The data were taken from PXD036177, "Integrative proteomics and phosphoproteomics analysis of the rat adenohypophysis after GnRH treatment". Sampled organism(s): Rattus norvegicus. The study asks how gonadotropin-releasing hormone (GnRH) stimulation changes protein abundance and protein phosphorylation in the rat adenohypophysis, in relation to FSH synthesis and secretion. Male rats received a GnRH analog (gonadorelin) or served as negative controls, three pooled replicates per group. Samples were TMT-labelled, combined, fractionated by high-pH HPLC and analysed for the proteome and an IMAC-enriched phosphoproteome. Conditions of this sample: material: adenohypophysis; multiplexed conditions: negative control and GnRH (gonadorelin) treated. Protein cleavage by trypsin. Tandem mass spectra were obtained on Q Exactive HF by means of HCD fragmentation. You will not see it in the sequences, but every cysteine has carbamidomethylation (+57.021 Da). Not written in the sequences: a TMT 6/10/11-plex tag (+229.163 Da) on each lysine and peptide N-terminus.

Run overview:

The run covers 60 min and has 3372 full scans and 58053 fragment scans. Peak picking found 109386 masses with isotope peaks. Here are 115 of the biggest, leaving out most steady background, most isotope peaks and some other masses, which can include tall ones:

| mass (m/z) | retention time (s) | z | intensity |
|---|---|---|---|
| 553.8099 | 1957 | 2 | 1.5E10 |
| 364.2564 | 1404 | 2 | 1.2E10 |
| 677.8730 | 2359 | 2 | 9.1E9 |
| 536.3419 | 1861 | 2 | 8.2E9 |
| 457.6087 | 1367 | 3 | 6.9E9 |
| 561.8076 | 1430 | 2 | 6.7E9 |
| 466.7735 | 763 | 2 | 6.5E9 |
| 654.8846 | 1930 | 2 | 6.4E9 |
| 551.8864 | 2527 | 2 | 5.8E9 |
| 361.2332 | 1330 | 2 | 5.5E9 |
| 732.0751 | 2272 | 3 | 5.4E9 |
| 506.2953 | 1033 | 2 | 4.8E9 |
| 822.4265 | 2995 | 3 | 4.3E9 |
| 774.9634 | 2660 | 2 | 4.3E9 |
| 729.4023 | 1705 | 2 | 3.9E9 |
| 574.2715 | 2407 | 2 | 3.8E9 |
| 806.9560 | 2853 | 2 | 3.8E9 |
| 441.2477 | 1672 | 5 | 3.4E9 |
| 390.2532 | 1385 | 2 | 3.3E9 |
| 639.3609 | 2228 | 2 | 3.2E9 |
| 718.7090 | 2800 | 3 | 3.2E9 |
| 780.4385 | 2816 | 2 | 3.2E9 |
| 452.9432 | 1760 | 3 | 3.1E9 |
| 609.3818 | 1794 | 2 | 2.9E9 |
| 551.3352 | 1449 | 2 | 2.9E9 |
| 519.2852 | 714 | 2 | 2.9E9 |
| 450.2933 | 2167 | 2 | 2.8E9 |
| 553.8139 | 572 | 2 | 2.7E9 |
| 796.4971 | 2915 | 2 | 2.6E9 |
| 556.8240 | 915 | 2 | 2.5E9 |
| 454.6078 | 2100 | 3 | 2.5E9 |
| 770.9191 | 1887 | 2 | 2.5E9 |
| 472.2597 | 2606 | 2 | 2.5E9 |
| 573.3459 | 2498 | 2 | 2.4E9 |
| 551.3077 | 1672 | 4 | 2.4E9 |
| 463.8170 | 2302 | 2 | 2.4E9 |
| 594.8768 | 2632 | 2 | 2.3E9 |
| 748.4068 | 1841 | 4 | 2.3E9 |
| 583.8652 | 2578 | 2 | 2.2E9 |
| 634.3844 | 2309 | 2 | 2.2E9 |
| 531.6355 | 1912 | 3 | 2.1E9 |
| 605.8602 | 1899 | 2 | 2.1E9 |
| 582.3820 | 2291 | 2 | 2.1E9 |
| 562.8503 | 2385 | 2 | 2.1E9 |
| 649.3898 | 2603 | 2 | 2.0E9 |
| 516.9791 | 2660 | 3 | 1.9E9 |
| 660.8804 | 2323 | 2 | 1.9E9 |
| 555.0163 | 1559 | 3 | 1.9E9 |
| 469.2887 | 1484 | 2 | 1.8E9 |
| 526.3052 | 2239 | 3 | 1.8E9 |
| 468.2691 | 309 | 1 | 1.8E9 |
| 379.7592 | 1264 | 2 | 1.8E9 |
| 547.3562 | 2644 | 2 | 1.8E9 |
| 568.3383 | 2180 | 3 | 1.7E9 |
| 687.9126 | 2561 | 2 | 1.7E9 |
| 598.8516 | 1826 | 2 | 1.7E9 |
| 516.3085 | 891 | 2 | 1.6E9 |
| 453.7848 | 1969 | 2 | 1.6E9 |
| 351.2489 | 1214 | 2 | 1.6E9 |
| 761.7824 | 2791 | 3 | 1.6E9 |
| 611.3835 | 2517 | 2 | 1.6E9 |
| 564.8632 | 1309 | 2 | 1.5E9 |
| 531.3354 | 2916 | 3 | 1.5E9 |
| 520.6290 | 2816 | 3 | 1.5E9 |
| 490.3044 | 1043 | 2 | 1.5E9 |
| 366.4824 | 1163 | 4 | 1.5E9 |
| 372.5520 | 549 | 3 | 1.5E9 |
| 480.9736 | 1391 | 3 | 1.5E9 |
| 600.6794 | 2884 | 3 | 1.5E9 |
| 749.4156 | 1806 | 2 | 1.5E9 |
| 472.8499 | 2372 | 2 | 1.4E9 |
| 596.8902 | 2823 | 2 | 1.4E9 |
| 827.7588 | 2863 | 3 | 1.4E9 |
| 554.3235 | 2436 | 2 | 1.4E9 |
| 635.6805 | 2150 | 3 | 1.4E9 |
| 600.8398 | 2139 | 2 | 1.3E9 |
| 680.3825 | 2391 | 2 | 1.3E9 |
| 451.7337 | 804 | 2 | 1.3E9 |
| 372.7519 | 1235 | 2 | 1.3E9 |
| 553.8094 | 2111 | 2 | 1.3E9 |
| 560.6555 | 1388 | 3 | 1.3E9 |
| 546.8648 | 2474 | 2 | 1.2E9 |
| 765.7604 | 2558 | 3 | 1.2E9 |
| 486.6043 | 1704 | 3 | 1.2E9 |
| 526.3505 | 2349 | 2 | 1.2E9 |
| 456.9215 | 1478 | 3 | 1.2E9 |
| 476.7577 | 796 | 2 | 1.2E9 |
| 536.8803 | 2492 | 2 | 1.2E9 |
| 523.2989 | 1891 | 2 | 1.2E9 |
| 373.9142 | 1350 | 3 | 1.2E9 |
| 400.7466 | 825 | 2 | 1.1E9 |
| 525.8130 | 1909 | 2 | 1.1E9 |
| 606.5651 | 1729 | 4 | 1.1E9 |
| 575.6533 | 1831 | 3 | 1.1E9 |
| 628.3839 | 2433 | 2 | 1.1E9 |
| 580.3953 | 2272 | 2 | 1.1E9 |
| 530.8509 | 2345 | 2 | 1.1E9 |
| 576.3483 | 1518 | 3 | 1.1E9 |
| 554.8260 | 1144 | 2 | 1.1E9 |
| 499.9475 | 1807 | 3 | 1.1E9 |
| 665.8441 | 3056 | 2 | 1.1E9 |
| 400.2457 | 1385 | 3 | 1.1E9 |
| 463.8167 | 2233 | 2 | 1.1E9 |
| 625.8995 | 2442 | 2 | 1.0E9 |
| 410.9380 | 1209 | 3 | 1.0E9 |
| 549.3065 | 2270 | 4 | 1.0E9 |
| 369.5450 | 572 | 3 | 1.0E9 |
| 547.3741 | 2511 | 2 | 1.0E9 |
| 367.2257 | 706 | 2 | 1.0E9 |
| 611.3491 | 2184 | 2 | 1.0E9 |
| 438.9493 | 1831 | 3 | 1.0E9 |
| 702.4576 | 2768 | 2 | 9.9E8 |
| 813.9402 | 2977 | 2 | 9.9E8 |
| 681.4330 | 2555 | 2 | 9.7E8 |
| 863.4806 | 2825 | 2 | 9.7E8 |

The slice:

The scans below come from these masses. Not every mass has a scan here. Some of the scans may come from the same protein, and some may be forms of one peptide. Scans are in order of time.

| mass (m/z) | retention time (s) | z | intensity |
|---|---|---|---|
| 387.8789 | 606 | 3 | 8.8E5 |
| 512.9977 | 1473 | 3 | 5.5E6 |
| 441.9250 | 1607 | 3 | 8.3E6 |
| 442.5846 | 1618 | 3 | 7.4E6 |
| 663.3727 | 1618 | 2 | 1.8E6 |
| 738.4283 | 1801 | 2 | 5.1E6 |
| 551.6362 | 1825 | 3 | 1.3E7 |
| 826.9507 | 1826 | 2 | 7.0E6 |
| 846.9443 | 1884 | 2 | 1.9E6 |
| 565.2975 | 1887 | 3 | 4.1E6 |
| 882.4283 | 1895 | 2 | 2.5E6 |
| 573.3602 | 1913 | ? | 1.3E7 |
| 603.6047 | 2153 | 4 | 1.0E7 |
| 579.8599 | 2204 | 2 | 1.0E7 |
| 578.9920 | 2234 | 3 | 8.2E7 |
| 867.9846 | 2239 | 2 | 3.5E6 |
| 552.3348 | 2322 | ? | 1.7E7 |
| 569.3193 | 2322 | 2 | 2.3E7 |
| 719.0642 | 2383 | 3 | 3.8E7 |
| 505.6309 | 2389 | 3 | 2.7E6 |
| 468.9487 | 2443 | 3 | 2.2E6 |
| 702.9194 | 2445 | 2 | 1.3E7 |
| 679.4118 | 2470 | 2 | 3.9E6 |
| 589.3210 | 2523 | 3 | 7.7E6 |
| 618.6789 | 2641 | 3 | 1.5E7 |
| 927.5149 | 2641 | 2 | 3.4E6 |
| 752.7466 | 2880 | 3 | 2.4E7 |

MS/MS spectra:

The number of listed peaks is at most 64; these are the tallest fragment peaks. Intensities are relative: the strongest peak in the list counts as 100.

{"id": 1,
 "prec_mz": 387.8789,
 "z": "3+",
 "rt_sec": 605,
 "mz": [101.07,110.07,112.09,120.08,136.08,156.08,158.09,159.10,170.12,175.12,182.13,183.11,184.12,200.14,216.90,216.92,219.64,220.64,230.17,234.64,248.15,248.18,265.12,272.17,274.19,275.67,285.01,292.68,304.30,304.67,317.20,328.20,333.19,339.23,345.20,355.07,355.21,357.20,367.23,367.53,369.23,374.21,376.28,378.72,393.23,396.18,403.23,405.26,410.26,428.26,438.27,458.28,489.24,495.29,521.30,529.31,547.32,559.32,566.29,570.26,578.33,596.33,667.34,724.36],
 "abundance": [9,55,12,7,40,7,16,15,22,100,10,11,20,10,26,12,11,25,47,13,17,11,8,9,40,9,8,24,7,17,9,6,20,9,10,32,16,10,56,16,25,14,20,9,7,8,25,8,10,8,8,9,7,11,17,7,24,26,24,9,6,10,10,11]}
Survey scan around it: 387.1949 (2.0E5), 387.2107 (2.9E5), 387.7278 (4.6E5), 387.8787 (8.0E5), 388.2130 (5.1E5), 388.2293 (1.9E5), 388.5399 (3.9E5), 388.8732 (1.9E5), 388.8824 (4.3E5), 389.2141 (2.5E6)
Candidate: HAGTYEVR - secure, 99%
Protein: Translocon-associated protein subunit delta (Ssr4, Q07984)
Fragment assignments:
* 110.07 = Imm-H
* 112.09 = Imm-R-NH3
* 136.08 = Imm-Y
* 158.09 = y1-NH3
* 175.12 = y1
* 184.12 = b1++
* 219.64 = b2++
* 230.17 = tag ion
* 248.15 = b3++
* 265.12 = internal TY
* 274.19 = y2
* 339.23 = a1
* 367.23 = b1
* 403.23 = y3
* 438.27 = b2
* 495.29 = b3
* 566.29 = y4
* 578.33 = b4-H2O
* 596.33 = b4
* 667.34 = y5
* 724.36 = y6

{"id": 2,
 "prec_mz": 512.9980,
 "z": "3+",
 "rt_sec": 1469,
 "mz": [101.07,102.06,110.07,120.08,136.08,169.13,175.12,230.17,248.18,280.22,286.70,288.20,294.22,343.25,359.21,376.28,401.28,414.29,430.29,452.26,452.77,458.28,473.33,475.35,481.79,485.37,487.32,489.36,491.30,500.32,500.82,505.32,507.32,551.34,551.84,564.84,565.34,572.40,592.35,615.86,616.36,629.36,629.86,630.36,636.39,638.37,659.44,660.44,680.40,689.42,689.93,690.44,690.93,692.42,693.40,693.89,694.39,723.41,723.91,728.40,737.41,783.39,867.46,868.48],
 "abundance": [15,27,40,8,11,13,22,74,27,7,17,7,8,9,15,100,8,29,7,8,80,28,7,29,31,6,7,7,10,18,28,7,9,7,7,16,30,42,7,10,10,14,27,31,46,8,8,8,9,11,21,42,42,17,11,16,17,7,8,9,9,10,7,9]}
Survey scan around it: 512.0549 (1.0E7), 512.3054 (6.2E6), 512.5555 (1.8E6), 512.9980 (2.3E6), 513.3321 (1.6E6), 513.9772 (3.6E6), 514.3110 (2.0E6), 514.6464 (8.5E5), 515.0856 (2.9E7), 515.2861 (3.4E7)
Candidate: KITTQMK - probable, 85% or something else - outside chance, 15%
Protein: Prolyl endopeptidase-like (Prepl, Q5HZA6)
Fragment assignments:
* 101.07 = Imm-Q
* 230.17 = tag ion
* 294.22 = b1++
* 376.28 = y1
* 401.28 = b3++
* 507.32 = y2

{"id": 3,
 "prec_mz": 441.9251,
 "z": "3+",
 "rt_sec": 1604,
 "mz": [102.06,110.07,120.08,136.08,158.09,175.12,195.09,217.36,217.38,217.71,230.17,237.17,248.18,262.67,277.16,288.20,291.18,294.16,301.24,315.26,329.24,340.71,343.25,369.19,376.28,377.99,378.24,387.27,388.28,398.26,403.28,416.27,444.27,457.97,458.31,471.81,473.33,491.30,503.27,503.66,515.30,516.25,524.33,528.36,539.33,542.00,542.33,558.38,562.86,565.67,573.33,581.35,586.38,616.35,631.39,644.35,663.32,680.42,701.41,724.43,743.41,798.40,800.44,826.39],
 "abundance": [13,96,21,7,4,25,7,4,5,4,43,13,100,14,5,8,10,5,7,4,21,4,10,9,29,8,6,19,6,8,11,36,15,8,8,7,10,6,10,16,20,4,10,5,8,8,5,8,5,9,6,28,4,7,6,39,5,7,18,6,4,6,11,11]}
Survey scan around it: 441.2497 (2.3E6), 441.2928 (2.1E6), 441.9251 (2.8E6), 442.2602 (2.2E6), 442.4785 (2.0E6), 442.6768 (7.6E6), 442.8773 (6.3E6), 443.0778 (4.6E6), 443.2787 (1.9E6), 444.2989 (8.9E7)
Candidate: VDAEVGHVIR - secure, 99%
Protein: FAT atypical cadherin 1 (Fat1, A0A8I6AQL3)
Fragment assignments:
* 102.06 = Imm-E
* 110.07 = Imm-H
* 158.09 = y1-NH3
* 175.12 = y1
* 195.09 = internal GH
* 230.17 = tag ion
* 262.67 = y4++
* 288.20 = y2
* 291.18 = y5++
* 294.16 = internal VGH
* 301.24 = a1
* 329.24 = b1
* 340.71 = y6++
* 387.27 = y3
* 416.27 = a2
* 444.27 = b2
* 515.30 = b3
* 524.33 = y4
* 581.35 = y5
* 616.35 = a4
* 644.35 = b4
* 680.42 = y6
* 743.41 = b5
* 800.44 = b6

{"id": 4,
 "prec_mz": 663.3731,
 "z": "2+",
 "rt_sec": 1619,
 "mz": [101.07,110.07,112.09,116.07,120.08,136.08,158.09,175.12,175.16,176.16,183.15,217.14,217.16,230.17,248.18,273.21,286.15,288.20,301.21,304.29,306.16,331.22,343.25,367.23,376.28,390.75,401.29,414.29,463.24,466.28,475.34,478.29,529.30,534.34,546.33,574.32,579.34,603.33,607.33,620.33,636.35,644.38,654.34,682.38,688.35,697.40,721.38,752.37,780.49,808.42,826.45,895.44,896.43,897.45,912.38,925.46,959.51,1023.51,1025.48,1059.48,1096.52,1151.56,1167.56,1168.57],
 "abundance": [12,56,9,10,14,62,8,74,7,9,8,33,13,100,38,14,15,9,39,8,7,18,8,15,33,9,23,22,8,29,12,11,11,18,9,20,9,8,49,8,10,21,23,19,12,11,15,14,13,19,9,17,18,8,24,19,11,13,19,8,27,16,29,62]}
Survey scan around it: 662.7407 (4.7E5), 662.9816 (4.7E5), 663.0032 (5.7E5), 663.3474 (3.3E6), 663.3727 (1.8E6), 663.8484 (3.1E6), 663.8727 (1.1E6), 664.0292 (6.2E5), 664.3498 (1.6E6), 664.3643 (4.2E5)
Candidate: HSLDQDLLR - probable, 95%
Protein: Isoform 2 of Serine/threonine-protein kinase TAO2 (Taok2, Q9JLS3-2) (or a close relative)
Fragment assignments:
* 101.07 = Imm-Q
* 110.07 = Imm-H
* 112.09 = Imm-R-NH3
* 158.09 = y1-NH3
* 175.12 = y1
* 230.17 = tag ion
* 288.20 = y2
* 367.23 = b1
* 401.29 = y3
* 463.24 = b6++
* 644.38 = y5
* 682.38 = b4
* 925.46 = b6
* 959.51 = y8
Likely also present: ALCFSSQQR (2+), giving b2 414.29, b3 574.32, y6 752.37, b5 808.42, b7 1023.51, y8 1025.48

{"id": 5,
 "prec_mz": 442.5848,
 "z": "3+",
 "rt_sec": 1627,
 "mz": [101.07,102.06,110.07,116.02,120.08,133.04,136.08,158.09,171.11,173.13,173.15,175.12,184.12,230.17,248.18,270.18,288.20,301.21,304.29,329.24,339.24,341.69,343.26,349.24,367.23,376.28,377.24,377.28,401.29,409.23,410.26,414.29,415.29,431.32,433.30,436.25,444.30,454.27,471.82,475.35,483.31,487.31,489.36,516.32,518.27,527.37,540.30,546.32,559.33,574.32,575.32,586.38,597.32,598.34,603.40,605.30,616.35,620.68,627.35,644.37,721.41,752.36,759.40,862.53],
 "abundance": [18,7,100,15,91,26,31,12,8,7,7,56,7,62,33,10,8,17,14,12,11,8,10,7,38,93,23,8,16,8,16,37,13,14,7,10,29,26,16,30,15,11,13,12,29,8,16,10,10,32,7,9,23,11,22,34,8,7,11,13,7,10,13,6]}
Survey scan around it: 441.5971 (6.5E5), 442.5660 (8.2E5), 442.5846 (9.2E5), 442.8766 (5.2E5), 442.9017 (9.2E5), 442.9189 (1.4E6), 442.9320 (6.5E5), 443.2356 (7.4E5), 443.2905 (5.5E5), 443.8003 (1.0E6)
Same neutral mass as scan 4, at another charge and at about the same time. Shared peaks include scan 4's b1, y1, y2, y3 and y5.
Candidate: HSLDQDLLR - secure, 99%
Protein: Isoform 2 of Serine/threonine-protein kinase TAO2 (Taok2, Q9JLS3-2) (or a close relative)
Fragment assignments:
* 101.07 = Imm-Q
* 110.07 = Imm-H
* 158.09 = y1-NH3
* 175.12 = y1
* 184.12 = b1++
* 230.17 = tag ion
* 288.20 = y2
* 339.24 = a1
* 341.69 = b4++
* 367.23 = b1
* 401.29 = y3
* 436.25 = b2-H2O
* 454.27 = b2
* 516.32 = y4
* 627.35 = y5-NH3
* 644.37 = y5
* 759.40 = y6

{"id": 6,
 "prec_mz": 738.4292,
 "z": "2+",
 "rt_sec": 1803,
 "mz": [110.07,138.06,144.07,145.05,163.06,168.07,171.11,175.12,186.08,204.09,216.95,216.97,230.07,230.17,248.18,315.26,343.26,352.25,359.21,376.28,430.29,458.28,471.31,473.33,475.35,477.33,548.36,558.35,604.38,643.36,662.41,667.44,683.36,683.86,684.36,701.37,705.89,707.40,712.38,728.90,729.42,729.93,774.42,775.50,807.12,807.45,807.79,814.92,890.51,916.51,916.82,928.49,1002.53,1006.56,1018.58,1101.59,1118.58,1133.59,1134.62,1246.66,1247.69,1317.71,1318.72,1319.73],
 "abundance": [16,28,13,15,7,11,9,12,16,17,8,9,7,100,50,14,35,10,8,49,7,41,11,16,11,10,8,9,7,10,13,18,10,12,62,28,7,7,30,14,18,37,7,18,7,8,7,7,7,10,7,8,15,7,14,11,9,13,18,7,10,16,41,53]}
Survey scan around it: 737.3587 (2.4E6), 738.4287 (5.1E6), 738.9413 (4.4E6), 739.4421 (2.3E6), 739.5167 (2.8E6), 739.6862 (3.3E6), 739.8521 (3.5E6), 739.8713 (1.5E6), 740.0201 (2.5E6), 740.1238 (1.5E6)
Candidate: LDQDINATK - secure, 99%
Protein: Cdc42-interacting protein 4 (Trip10, P97531)
Fragment assignments:
* 230.17 = tag ion
* 315.26 = a1
* 343.26 = b1
* 376.28 = y1
* 430.29 = a2
* 458.28 = b2
* 477.33 = y2
* 548.36 = y3
* 558.35 = a3
* 662.41 = y4
* 683.36 = b4-H2O
* 701.37 = b4
* 729.42 = precursor-H2O++
* 729.93 = precursor-NH3++
* 775.50 = y5
* 890.51 = y6
* 928.49 = b6
* 1018.58 = y7
* 1133.59 = y8
Likely also present: LQSSEVEVK (2+), giving b2 471.31, y2 475.35, y3 604.38, b5 774.42, b7 1002.53, y7 1006.56, y8 1134.62

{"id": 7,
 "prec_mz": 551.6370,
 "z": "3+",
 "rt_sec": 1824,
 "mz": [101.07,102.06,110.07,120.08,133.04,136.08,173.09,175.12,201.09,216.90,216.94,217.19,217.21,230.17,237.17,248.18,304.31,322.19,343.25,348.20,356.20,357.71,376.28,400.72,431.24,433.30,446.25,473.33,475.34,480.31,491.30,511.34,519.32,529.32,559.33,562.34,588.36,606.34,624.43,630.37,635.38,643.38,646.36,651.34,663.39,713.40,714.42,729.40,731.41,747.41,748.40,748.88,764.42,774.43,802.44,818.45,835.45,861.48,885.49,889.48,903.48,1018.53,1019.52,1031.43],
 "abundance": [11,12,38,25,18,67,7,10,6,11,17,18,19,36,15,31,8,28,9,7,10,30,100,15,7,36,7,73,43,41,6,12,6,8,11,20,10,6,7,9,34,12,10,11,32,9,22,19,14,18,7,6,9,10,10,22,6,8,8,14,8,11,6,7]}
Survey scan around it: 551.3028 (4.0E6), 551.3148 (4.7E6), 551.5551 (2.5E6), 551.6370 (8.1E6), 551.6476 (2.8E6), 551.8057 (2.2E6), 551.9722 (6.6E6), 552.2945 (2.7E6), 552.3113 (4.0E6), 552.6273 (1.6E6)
Candidate: ESLSTAAECVK - secure, 99%
Protein: Exocyst complex component 8 (Exoc8, O54924)
Fragment assignments:
* 102.06 = Imm-E
* 133.04 = Imm-C(cam)
* 230.17 = tag ion
* 376.28 = y1
* 446.25 = b2
* 475.34 = y2
* 559.33 = b3
* 635.38 = y3
* 646.36 = b4
* 729.40 = b5-H2O
* 747.41 = b5
* 764.42 = y4
* 818.45 = b6
* 835.45 = y5
* 861.48 = a7
* 889.48 = b7
* 1018.53 = b8

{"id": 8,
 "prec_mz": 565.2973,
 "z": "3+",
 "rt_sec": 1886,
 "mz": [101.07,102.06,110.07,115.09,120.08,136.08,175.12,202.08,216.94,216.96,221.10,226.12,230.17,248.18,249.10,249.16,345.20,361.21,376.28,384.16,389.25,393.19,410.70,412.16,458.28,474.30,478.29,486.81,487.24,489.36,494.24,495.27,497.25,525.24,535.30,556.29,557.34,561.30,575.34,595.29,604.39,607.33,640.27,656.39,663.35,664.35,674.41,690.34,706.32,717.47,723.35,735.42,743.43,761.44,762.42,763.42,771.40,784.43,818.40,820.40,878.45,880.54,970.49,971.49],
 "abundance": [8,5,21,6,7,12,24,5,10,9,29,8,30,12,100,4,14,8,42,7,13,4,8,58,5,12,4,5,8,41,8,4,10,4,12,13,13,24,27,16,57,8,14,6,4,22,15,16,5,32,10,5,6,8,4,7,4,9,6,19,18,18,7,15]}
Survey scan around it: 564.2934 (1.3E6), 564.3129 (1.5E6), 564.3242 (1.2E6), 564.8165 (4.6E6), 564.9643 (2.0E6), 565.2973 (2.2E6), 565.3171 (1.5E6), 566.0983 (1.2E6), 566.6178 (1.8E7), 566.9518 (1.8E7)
Candidate: MITVSNQEGDTIR picked at isotope +1 - favoured, 80% or MITVSN(deam)QEGDTIR - outside chance, 5%
The extra dalton could be deamidation or an isotope peak.
Protein: WD repeat-containing protein 19 (Wdr19, F1LV01)
Fragment assignments under the best match:
* 101.07 = Imm-Q
* 102.06 = Imm-E
* 175.12 = y1
* 230.17 = tag ion
* 361.21 = b1
* 389.25 = y3
* 474.30 = b2
* 561.30 = y5
* 575.34 = b3
* 674.41 = b4
* 690.34 = y6
* 743.43 = b5-H2O
* 761.44 = b5
* 818.40 = y7

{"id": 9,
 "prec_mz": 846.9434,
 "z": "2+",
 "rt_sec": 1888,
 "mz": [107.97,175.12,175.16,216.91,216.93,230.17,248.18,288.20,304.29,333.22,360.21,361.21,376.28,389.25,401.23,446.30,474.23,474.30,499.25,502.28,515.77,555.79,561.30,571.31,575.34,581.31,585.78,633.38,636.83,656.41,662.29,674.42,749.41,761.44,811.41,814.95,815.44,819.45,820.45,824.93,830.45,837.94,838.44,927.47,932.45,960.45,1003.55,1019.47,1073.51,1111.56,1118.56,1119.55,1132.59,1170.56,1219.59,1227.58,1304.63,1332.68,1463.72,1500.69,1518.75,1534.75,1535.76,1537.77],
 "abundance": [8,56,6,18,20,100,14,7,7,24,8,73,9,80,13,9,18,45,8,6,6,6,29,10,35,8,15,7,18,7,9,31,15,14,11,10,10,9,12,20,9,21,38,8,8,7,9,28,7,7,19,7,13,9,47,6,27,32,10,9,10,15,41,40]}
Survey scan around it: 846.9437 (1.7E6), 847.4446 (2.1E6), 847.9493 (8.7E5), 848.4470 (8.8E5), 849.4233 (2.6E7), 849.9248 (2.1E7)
Candidate: MITVSNQEGDTIR - secure, 99%
Protein: WD repeat-containing protein 19 (Wdr19, F1LV01)
Fragment assignments:
* 175.12 = y1
* 230.17 = tag ion
* 288.20 = y2
* 333.22 = a1
* 361.21 = b1
* 389.25 = y3
* 446.30 = a2
* 474.30 = b2
* 561.30 = y5
* 575.34 = b3
* 656.41 = b4-H2O
* 674.42 = b4
* 761.44 = b5
* 837.94 = precursor-H2O++
* 838.44 = precursor-NH3++
* 932.45 = y8
* 1003.55 = b7
* 1019.47 = y9
* 1118.56 = y10
* 1132.59 = b8
* 1219.59 = y11
* 1304.63 = b10
* 1332.68 = y12

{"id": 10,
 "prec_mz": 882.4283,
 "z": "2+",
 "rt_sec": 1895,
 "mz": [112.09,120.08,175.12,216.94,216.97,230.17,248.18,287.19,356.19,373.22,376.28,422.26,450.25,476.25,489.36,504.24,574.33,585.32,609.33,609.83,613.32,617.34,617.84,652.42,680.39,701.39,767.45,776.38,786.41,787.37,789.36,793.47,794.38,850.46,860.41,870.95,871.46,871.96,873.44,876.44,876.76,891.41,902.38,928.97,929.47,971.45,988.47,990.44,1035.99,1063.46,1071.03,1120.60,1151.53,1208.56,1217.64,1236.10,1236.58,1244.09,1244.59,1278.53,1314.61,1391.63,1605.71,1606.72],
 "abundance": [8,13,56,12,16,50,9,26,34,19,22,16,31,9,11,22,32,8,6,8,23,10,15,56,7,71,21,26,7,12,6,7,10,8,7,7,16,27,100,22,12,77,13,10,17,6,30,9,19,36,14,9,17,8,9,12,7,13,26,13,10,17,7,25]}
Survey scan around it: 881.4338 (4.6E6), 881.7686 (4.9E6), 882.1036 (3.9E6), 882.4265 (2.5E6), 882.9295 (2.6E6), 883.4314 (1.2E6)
Candidate: GYYYN(deam)GDSAGLPTR - secure, 99%
Protein: Ubiquitin-like modifier-activating enzyme ATG7 (Atg7, Q641Y5)
Fragment assignments:
* 112.09 = Imm-R-NH3
* 175.12 = y1
* 230.17 = tag ion
* 287.19 = b1
* 356.19 = y3-NH3
* 373.22 = y3
* 422.26 = a2
* 450.25 = b2
* 585.32 = a3
* 613.32 = b3
* 701.39 = y7
* 776.38 = b4
* 873.44 = y9
* 891.41 = b5
* 971.45 = y10-NH3
* 988.47 = y10
* 1063.46 = b7
* 1151.53 = y11
* 1314.61 = y12
* 1391.63 = b11

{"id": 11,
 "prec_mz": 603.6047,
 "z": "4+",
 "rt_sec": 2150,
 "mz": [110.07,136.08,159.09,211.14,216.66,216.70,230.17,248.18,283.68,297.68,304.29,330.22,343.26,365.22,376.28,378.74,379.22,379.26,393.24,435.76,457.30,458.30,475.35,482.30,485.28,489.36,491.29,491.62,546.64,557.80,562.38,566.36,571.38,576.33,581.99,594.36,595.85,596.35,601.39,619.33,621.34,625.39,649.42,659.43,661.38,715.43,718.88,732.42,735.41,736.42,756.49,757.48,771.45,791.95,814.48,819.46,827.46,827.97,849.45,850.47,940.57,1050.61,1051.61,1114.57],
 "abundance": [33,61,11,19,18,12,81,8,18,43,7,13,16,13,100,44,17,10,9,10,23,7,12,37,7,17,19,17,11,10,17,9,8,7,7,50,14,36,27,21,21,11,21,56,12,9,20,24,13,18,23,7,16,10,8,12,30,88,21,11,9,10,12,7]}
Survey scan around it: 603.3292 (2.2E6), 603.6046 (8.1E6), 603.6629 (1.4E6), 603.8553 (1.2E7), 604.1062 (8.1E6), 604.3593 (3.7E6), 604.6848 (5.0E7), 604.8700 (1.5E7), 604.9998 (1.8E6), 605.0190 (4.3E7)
Candidate: LNHYLEDKPSPPSVK - secure, 99%
Protein: Exocyst complex component 8 (Exoc8, O54924)
Fragment assignments:
* 110.07 = Imm-H
* 136.08 = Imm-Y
* 230.17 = tag ion
* 297.68 = b3++
* 330.22 = y4++
* 343.26 = b1
* 376.28 = y1
* 378.74 = y5++
* 379.22 = b4++
* 435.76 = b5++
* 457.30 = b2
* 475.35 = y2
* 491.29 = b8+++
* 557.80 = b7++
* 562.38 = y3
* 566.36 = a3
* 594.36 = b3
* 649.42 = y8++
* 659.43 = y4
* 715.43 = internal LEDK
* 736.42 = b8++
* 756.49 = y5
* 771.45 = y10++
* 819.46 = b10-H2O++
* 940.57 = y7
* 1114.57 = b7

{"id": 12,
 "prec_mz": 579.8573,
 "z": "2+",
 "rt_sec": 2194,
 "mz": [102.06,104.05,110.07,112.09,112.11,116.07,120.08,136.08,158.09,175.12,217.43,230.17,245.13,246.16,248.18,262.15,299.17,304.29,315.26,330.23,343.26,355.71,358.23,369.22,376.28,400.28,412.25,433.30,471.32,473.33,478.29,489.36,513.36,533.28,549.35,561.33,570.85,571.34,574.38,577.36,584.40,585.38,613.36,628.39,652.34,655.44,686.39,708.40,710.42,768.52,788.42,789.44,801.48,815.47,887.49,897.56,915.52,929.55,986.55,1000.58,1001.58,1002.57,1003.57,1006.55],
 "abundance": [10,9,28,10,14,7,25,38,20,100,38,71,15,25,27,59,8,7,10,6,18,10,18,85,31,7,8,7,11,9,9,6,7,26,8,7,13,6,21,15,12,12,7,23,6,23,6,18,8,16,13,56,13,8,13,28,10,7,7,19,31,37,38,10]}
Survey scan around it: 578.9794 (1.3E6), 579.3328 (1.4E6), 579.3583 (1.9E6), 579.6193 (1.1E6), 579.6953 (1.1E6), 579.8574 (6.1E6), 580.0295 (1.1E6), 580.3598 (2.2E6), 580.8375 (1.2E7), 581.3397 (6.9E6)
Candidate: QLLALESR - secure, 99%
Protein: Isoform 2 of Serine/threonine-protein kinase TAO2 (Taok2, Q9JLS3-2) (or a close relative)
Fragment assignments:
* 102.06 = Imm-E
* 112.09 = Imm-R-NH3
* 158.09 = y1-NH3
* 175.12 = y1
* 230.17 = tag ion
* 245.13 = y2-NH3
* 262.15 = y2
* 330.23 = a1
* 358.23 = b1
* 471.32 = b2
* 570.85 = precursor-H2O++
* 571.34 = precursor-NH3++
* 584.40 = b3
* 655.44 = b4
* 768.52 = b5
* 801.48 = y7
* 897.56 = b6

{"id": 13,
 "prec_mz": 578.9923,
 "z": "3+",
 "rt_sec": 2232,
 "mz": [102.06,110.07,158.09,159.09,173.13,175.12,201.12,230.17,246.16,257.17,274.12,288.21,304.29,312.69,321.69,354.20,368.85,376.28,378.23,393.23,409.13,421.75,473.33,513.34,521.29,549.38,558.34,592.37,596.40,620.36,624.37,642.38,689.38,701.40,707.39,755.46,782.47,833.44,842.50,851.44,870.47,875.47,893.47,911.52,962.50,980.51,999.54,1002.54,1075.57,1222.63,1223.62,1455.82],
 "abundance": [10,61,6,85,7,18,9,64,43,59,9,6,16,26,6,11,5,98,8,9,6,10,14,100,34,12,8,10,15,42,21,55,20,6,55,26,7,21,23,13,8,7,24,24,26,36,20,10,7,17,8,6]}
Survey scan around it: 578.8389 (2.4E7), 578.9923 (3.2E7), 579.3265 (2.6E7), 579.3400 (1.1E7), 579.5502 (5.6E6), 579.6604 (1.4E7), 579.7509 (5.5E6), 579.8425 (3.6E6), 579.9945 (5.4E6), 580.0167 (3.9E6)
Candidate: YQVSWSLEHK - secure, 99%
Protein: Translocon-associated protein subunit delta (Ssr4, Q07984)
Fragment assignments:
* 102.06 = Imm-E
* 110.07 = Imm-H
* 159.09 = Imm-W
* 173.13 = internal SL-CO
* 201.12 = internal SL
* 230.17 = tag ion
* 257.17 = y2++
* 274.12 = internal SW
* 312.69 = y3-H2O++
* 321.69 = y3++
* 376.28 = y1
* 378.23 = y4++
* 393.23 = b1
* 421.75 = y5++
* 513.34 = y2
* 521.29 = b2
* 592.37 = a3
* 620.36 = b3
* 624.37 = y3-H2O
* 642.38 = y3
* 689.38 = b4-H2O
* 707.39 = b4
* 755.46 = y4
* 842.50 = y5
* 875.47 = b5-H2O
* 893.47 = b5
* 962.50 = b6-H2O
* 980.51 = b6
* 1075.57 = b7-H2O
* 1222.63 = b8

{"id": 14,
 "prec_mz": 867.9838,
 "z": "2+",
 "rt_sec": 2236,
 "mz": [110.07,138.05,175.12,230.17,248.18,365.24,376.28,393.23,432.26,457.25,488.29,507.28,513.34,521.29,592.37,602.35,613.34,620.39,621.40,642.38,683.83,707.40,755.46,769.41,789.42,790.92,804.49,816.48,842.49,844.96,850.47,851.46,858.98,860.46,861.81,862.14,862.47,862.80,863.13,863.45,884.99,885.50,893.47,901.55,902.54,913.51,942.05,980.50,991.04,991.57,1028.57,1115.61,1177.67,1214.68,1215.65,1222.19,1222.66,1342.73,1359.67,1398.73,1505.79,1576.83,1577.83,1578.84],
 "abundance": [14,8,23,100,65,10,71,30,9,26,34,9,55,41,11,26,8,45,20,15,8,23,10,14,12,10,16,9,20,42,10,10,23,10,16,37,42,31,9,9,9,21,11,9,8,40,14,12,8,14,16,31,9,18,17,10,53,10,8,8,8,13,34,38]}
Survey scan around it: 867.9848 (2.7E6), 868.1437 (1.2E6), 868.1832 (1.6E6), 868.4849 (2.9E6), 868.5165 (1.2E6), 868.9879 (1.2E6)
Same neutral mass as scan 13, at another charge and at about the same time. Shared peaks include scan 13's b4, b5, b6, y1, y2, y3, y4 and y5.
Candidate: YQVSWSLEHK - secure, 99%
Protein: Translocon-associated protein subunit delta (Ssr4, Q07984)
Fragment assignments:
* 110.07 = Imm-H
* 230.17 = tag ion
* 365.24 = a1
* 376.28 = y1
* 393.23 = b1
* 513.34 = y2
* 521.29 = b2
* 592.37 = a3
* 602.35 = b3-H2O
* 642.38 = y3
* 707.40 = b4
* 755.46 = y4
* 842.49 = y5
* 858.98 = precursor-H2O++
* 893.47 = b5
* 980.50 = b6
* 1028.57 = y6
* 1115.61 = y7
* 1214.68 = y8
* 1342.73 = y9

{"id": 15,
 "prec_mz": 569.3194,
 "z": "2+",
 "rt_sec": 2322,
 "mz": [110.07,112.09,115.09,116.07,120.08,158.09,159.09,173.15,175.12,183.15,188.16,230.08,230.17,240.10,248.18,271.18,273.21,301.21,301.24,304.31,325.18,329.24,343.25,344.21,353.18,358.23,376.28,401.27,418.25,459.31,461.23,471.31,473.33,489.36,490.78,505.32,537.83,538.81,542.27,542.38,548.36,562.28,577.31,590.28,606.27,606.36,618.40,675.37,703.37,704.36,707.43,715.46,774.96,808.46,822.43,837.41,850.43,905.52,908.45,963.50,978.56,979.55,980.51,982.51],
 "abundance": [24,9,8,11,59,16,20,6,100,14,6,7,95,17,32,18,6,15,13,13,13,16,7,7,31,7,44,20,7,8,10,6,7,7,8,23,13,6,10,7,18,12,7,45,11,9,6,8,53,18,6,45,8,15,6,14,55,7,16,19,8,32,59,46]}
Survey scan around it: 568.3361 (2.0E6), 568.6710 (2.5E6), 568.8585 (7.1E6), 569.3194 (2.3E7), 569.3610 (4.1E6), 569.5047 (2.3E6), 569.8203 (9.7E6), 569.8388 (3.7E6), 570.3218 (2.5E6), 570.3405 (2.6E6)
Candidate: ACELFLR - secure, 99%
Protein: Exocyst complex component 8 (Exoc8, O54924)
Fragment assignments:
* 112.09 = Imm-R-NH3
* 120.08 = Imm-F
* 158.09 = y1-NH3
* 175.12 = y1
* 230.17 = tag ion
* 271.18 = y2-NH3
* 273.21 = a1
* 301.21 = b1
* 418.25 = y3-NH3
* 461.23 = b2
* 548.36 = y4
* 562.28 = a3
* 590.28 = b3
* 675.37 = a4
* 703.37 = b4
* 837.41 = y6
* 850.43 = b5
* 963.50 = b6

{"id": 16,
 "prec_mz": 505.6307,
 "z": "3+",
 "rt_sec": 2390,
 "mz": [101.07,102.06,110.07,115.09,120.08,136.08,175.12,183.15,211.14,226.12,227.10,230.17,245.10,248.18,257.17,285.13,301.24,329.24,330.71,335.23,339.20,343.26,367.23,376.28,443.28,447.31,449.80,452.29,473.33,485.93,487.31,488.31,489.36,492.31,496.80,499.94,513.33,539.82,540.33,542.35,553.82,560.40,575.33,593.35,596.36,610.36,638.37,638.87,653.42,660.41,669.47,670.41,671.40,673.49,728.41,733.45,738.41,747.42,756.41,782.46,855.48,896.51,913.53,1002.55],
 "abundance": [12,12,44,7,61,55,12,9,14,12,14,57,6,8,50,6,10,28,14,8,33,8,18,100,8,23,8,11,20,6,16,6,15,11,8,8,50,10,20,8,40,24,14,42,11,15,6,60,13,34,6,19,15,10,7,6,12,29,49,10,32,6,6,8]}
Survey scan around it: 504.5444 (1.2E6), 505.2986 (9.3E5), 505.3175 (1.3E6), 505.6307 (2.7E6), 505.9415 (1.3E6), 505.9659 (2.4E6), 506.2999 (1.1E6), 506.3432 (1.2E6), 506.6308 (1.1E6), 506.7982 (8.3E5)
Candidate: VYTYVFHK - secure, 99%
Protein: WD repeat-containing protein 19 (Wdr19, F1LV01)
Fragment assignments:
* 110.07 = Imm-H
* 120.08 = Imm-F
* 136.08 = Imm-Y
* 230.17 = tag ion
* 257.17 = y2++
* 285.13 = internal FH
* 301.24 = a1
* 329.24 = b1
* 330.71 = y3++
* 376.28 = y1
* 492.31 = b2
* 513.33 = y2
* 575.33 = b3-H2O
* 593.35 = b3
* 660.41 = y3
* 738.41 = b4-H2O
* 756.41 = b4
* 855.48 = b5
* 1002.55 = b6

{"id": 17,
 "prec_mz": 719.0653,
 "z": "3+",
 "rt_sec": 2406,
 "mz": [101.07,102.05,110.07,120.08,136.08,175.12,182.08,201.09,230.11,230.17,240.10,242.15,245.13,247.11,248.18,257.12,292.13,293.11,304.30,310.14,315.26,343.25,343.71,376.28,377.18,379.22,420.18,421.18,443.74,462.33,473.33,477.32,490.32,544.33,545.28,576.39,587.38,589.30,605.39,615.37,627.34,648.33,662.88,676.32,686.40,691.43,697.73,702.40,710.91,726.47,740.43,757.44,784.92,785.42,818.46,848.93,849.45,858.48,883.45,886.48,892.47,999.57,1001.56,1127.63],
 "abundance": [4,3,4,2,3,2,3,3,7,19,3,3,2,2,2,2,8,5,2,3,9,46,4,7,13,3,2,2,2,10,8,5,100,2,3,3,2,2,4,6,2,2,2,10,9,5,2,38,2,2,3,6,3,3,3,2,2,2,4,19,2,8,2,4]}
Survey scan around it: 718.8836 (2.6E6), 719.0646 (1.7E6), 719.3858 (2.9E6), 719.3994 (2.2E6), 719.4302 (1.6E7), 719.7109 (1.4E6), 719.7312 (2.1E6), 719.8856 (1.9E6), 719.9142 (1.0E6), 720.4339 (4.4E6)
Candidate: ANVVLLCGDLNM(ox)HPK - uncertain, 60% or ISNANESGPYKCK - outside chance, 5% or something else - outside chance, 35%
Different peptides fit this precursor.
Protein: Sphingomyelin phosphodiesterase 2 (Smpd2, Q9ET64), if the peptide is right
Fragment assignments under the best match:
* 110.07 = Imm-H
* 230.17 = tag ion
* 376.28 = y1
* 473.33 = y2
* 697.73 = precursor-CH4SO+++
* 726.47 = b5
* 757.44 = y4
* 999.57 = b7

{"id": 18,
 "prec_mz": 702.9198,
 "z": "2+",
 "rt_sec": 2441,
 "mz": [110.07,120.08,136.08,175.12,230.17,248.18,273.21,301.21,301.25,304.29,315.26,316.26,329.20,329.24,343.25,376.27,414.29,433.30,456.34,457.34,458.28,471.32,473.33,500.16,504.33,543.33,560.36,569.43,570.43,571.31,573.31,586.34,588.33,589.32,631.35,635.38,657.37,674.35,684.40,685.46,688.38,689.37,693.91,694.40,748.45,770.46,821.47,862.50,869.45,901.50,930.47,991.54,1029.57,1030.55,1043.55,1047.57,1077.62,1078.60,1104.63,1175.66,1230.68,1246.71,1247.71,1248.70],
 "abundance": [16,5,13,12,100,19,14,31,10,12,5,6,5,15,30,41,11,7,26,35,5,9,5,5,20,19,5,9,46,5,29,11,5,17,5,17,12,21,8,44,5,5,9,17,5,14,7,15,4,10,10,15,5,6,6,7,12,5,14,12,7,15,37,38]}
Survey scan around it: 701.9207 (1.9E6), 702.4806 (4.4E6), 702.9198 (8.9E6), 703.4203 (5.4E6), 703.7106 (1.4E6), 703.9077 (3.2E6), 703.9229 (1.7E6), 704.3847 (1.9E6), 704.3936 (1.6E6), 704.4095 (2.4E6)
Candidate: AIENLMQK - secure, 99%
Protein: Zinc-regulated GTPase metalloprotein activator 1 (Zng1, Q99MB4)
Fragment assignments:
* 230.17 = tag ion
* 273.21 = a1
* 301.21 = b1
* 376.27 = y1
* 414.29 = b2
* 504.33 = y2
* 543.33 = b3
* 635.38 = y3
* 657.37 = b4
* 693.91 = precursor-H2O++
* 694.40 = precursor-NH3++
* 748.45 = y4
* 770.46 = b5
* 862.50 = y5
* 901.50 = b6
* 991.54 = y6
* 1029.57 = b7
* 1104.63 = y7

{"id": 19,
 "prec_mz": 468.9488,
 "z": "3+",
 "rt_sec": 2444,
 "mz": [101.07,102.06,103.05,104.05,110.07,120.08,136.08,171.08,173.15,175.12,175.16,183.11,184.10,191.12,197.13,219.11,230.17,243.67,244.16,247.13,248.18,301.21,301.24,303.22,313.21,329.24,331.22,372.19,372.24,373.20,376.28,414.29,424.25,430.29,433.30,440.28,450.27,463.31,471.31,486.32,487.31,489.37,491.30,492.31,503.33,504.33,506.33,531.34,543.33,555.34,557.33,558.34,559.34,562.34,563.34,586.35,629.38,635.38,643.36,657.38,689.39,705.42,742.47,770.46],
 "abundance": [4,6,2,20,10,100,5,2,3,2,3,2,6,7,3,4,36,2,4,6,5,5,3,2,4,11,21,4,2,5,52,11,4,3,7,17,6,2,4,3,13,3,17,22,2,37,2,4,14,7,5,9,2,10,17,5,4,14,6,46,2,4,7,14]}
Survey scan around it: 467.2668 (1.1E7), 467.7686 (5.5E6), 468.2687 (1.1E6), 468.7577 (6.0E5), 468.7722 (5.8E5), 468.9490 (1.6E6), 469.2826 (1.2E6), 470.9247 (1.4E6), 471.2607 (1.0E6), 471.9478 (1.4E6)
The same neutral mass as scan 18, at another charge and at about the same time. The peaks in common include scan 18's b1, b2, b3, b4, b5, y1, y2 and y3.
Candidate: AIENLMQK - secure, 99%
Protein: Zinc-regulated GTPase metalloprotein activator 1 (Zng1, Q99MB4)
Fragment assignments:
* 101.07 = Imm-Q
* 102.06 = Imm-E
* 104.05 = Imm-M
* 230.17 = tag ion
* 244.16 = y2-NH3++
* 301.21 = b1
* 376.28 = y1
* 414.29 = b2
* 486.32 = y2-H2O
* 487.31 = y2-NH3
* 504.33 = y2
* 543.33 = b3
* 629.38 = a4
* 635.38 = y3
* 657.38 = b4
* 742.47 = a5
* 770.46 = b5

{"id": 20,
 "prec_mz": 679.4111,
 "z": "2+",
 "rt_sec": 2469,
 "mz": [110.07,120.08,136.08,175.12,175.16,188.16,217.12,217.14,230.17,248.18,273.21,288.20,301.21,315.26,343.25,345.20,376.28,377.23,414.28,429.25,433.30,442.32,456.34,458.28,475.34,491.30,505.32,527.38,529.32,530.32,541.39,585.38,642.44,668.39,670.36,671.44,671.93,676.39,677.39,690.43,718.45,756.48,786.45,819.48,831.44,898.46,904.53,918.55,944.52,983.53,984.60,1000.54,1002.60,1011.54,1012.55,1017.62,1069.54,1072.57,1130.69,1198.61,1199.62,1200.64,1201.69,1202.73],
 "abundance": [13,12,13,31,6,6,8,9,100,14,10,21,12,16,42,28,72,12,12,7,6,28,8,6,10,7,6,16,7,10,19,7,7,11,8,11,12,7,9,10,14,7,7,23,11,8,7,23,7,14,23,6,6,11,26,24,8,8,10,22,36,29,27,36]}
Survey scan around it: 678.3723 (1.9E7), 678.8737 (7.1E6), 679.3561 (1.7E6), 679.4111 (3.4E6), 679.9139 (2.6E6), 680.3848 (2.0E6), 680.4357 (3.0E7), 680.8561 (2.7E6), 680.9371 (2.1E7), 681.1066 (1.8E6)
Candidate: ALLYYEK - secure, 99%
Protein: Interferon-induced protein with tetratricopeptide repeats 1 (Ifit1, F1LPS6)
Fragment assignments:
* 136.08 = Imm-Y
* 230.17 = tag ion
* 273.21 = a1
* 301.21 = b1
* 376.28 = y1
* 414.28 = b2
* 505.32 = y2
* 527.38 = b3
* 529.32 = y6++
* 668.39 = y3
* 690.43 = b4
* 831.44 = y4
* 944.52 = y5

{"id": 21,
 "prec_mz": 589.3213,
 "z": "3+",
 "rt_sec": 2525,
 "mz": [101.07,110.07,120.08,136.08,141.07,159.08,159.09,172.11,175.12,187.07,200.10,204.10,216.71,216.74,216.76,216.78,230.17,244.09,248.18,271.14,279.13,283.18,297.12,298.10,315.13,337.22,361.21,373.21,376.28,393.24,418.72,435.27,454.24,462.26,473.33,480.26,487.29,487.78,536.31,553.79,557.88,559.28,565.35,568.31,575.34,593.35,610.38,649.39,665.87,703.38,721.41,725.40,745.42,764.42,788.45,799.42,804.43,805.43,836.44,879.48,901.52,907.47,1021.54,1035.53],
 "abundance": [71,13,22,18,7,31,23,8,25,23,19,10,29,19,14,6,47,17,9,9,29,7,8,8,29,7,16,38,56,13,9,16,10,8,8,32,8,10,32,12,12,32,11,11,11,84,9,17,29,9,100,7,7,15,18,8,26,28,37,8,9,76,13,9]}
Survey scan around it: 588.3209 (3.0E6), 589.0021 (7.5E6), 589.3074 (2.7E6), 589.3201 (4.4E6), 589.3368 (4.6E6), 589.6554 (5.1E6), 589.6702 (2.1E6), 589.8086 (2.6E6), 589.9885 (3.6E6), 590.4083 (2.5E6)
Candidate: RFPDAWDICK - secure, 99%
Protein: WD repeat-containing protein 19 (Wdr19, F1LV01)
Fragment assignments:
* 120.08 = Imm-F
* 159.09 = Imm-W
* 230.17 = tag ion
* 373.21 = b4++
* 376.28 = y1
* 536.31 = y2
* 559.28 = b7++
* 649.39 = y3
* 745.42 = b4
* 764.42 = y4
* 1021.54 = y6

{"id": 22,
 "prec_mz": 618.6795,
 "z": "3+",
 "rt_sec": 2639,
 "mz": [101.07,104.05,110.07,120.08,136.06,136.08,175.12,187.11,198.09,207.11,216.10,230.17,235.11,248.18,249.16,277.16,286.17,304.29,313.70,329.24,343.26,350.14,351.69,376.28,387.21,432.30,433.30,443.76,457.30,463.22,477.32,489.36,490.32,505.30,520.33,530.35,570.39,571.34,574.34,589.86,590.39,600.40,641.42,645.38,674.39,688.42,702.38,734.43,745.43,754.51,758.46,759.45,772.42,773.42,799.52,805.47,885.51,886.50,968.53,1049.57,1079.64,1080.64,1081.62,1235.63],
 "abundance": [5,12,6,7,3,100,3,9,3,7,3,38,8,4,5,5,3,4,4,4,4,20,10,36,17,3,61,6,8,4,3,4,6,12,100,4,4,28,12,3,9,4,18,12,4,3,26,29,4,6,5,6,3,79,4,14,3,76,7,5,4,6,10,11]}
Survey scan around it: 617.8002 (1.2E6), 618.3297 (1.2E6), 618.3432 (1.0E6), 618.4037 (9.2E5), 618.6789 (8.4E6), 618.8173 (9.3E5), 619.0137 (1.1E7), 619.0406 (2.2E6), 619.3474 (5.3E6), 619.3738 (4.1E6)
Candidate: VQNMALYADVSGK - secure, 99%
Protein: Translocon-associated protein subunit delta (Ssr4, Q07984)
Fragment assignments:
* 101.07 = Imm-Q
* 104.05 = Imm-M
* 136.08 = Imm-Y
* 187.11 = internal VS
* 207.11 = internal YA-CO
* 230.17 = tag ion
* 235.11 = internal YA
* 249.16 = internal LY-CO
* 277.16 = internal LY
* 329.24 = b1
* 350.14 = internal YAD
* 376.28 = y1
* 433.30 = y2
* 457.30 = b2
* 463.22 = internal LYAD
* 520.33 = y3
* 571.34 = b3
* 674.39 = a4
* 702.38 = b4
* 734.43 = y5
* 773.42 = b5
* 805.47 = y6
* 886.50 = b6
* 968.53 = y7
* 1049.57 = b7
* 1081.62 = y8
* 1235.63 = b9

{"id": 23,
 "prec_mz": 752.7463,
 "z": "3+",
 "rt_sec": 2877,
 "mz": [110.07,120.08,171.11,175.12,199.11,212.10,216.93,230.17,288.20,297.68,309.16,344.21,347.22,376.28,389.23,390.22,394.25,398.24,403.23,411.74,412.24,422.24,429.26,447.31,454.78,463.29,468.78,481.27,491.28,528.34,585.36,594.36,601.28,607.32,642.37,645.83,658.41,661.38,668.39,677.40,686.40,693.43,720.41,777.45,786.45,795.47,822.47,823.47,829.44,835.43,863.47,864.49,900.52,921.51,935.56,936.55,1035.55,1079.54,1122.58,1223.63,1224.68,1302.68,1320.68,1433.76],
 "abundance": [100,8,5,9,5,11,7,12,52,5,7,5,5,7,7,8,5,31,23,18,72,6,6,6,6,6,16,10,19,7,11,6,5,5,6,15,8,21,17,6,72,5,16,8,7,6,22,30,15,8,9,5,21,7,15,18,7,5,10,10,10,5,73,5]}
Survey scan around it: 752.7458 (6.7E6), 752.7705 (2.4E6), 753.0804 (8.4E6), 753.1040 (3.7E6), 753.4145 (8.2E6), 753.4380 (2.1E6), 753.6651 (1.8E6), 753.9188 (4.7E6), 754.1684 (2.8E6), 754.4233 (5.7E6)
Candidate: AGAVGTHLPTSSLDIFGDLR - secure, 99%
Protein: Signal peptidase complex catalytic subunit SEC11C (Sec11c, Q9WTR7)
Fragment assignments:
* 110.07 = Imm-H
* 120.08 = Imm-F
* 171.11 = internal AV
* 175.12 = y1
* 199.11 = internal PT
* 230.17 = tag ion
* 288.20 = y2
* 403.23 = y3
* 412.24 = b7++
* 429.26 = b3
* 468.78 = b8++
* 528.34 = b4
* 585.36 = b5
* 601.28 = internal PTSSLD
* 607.32 = y5
* 658.41 = a6
* 668.39 = b6-H2O
* 686.40 = b6
* 720.41 = y6
* 795.47 = a7
* 823.47 = b7
* 835.43 = y7
* 936.55 = b8
* 1035.55 = y9
* 1122.58 = y10
* 1223.63 = y11
* 1302.68 = y12-H2O
* 1320.68 = y12
* 1433.76 = y13
Likely also present: NHLVEIPPNLPSSLVELR (3+), giving b2 481.27, b3 594.36, b4 693.43, b5 822.47, y8 900.52, b6 935.56

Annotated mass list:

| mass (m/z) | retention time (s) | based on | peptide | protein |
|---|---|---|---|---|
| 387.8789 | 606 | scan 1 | HAGTYEVR | Ssr4 |
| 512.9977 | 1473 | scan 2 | KITTQMK | Prepl |
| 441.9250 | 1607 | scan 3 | VDAEVGHVIR | Fat1 |
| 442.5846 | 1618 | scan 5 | HSLDQDLLR | Taok2 (or a close relative) |
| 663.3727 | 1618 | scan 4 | HSLDQDLLR | Taok2 (or a close relative) |
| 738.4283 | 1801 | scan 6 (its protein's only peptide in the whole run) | LDQDINATK | Trip10 (rests on one peptide) |
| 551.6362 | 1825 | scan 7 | ESLSTAAECVK | Exoc8 |
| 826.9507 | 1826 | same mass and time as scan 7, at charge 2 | ESLSTAAECVK | Exoc8 |
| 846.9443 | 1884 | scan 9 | MITVSNQEGDTIR | Wdr19 |
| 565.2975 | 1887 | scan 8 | MITVSNQEGDTIR picked at isotope +1 (uncertain) | Wdr19 |
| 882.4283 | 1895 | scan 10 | GYYYN(deam)GDSAGLPTR | Atg7 |
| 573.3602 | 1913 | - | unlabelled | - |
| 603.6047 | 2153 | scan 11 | LNHYLEDKPSPPSVK | Exoc8 |
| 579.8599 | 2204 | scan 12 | QLLALESR | Taok2 (or a close relative) |
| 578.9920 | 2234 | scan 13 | YQVSWSLEHK | Ssr4 |
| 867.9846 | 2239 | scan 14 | YQVSWSLEHK | Ssr4 |
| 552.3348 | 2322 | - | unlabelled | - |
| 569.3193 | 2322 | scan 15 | ACELFLR | Exoc8 |
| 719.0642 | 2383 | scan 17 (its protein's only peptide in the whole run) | ANVVLLCGDLNM(ox)HPK (uncertain) | Smpd2, if the peptide is right (rests on one peptide) |
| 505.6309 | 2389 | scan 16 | VYTYVFHK | Wdr19 |
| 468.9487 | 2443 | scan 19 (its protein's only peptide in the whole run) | AIENLMQK | Zng1 (rests on one peptide) |
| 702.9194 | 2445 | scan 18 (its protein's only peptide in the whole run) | AIENLMQK | Zng1 (rests on one peptide) |
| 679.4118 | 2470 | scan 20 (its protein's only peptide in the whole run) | ALLYYEK | Ifit1 (rests on one peptide) |
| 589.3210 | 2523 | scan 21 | RFPDAWDICK | Wdr19 |
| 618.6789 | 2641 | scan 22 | VQNMALYADVSGK | Ssr4 |
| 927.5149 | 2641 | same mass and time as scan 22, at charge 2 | VQNMALYADVSGK | Ssr4 |
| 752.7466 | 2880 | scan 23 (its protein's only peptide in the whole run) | AGAVGTHLPTSSLDIFGDLR | Sec11c (rests on one peptide) |

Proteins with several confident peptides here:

- Scans 1, 13, 14 and 22: 3 peptides of Translocon-associated protein subunit delta (Ssr4, Q07984). These scans cover residues 61-73, 86-95 and 98-105 of its 173 residues.
- Scans 4, 5 and 12: 2 peptides of Isoform 2 of Serine/threonine-protein kinase TAO2 (Taok2, Q9JLS3-2). These scans cover residues 513-520 and 663-671 of its 1056 residues. Each could also come from a close relative.
- Scans 7, 11 and 15: 3 peptides of Exocyst complex component 8 (Exoc8, O54924). These scans cover residues 354-368, 418-424 and 504-514 of its 716 residues.
- Scans 8, 9, 16 and 21: 3 peptides of WD repeat-containing protein 19 (Wdr19, F1LV01). These scans cover residues 161-173, 581-588 and 661-670 of its 1341 residues.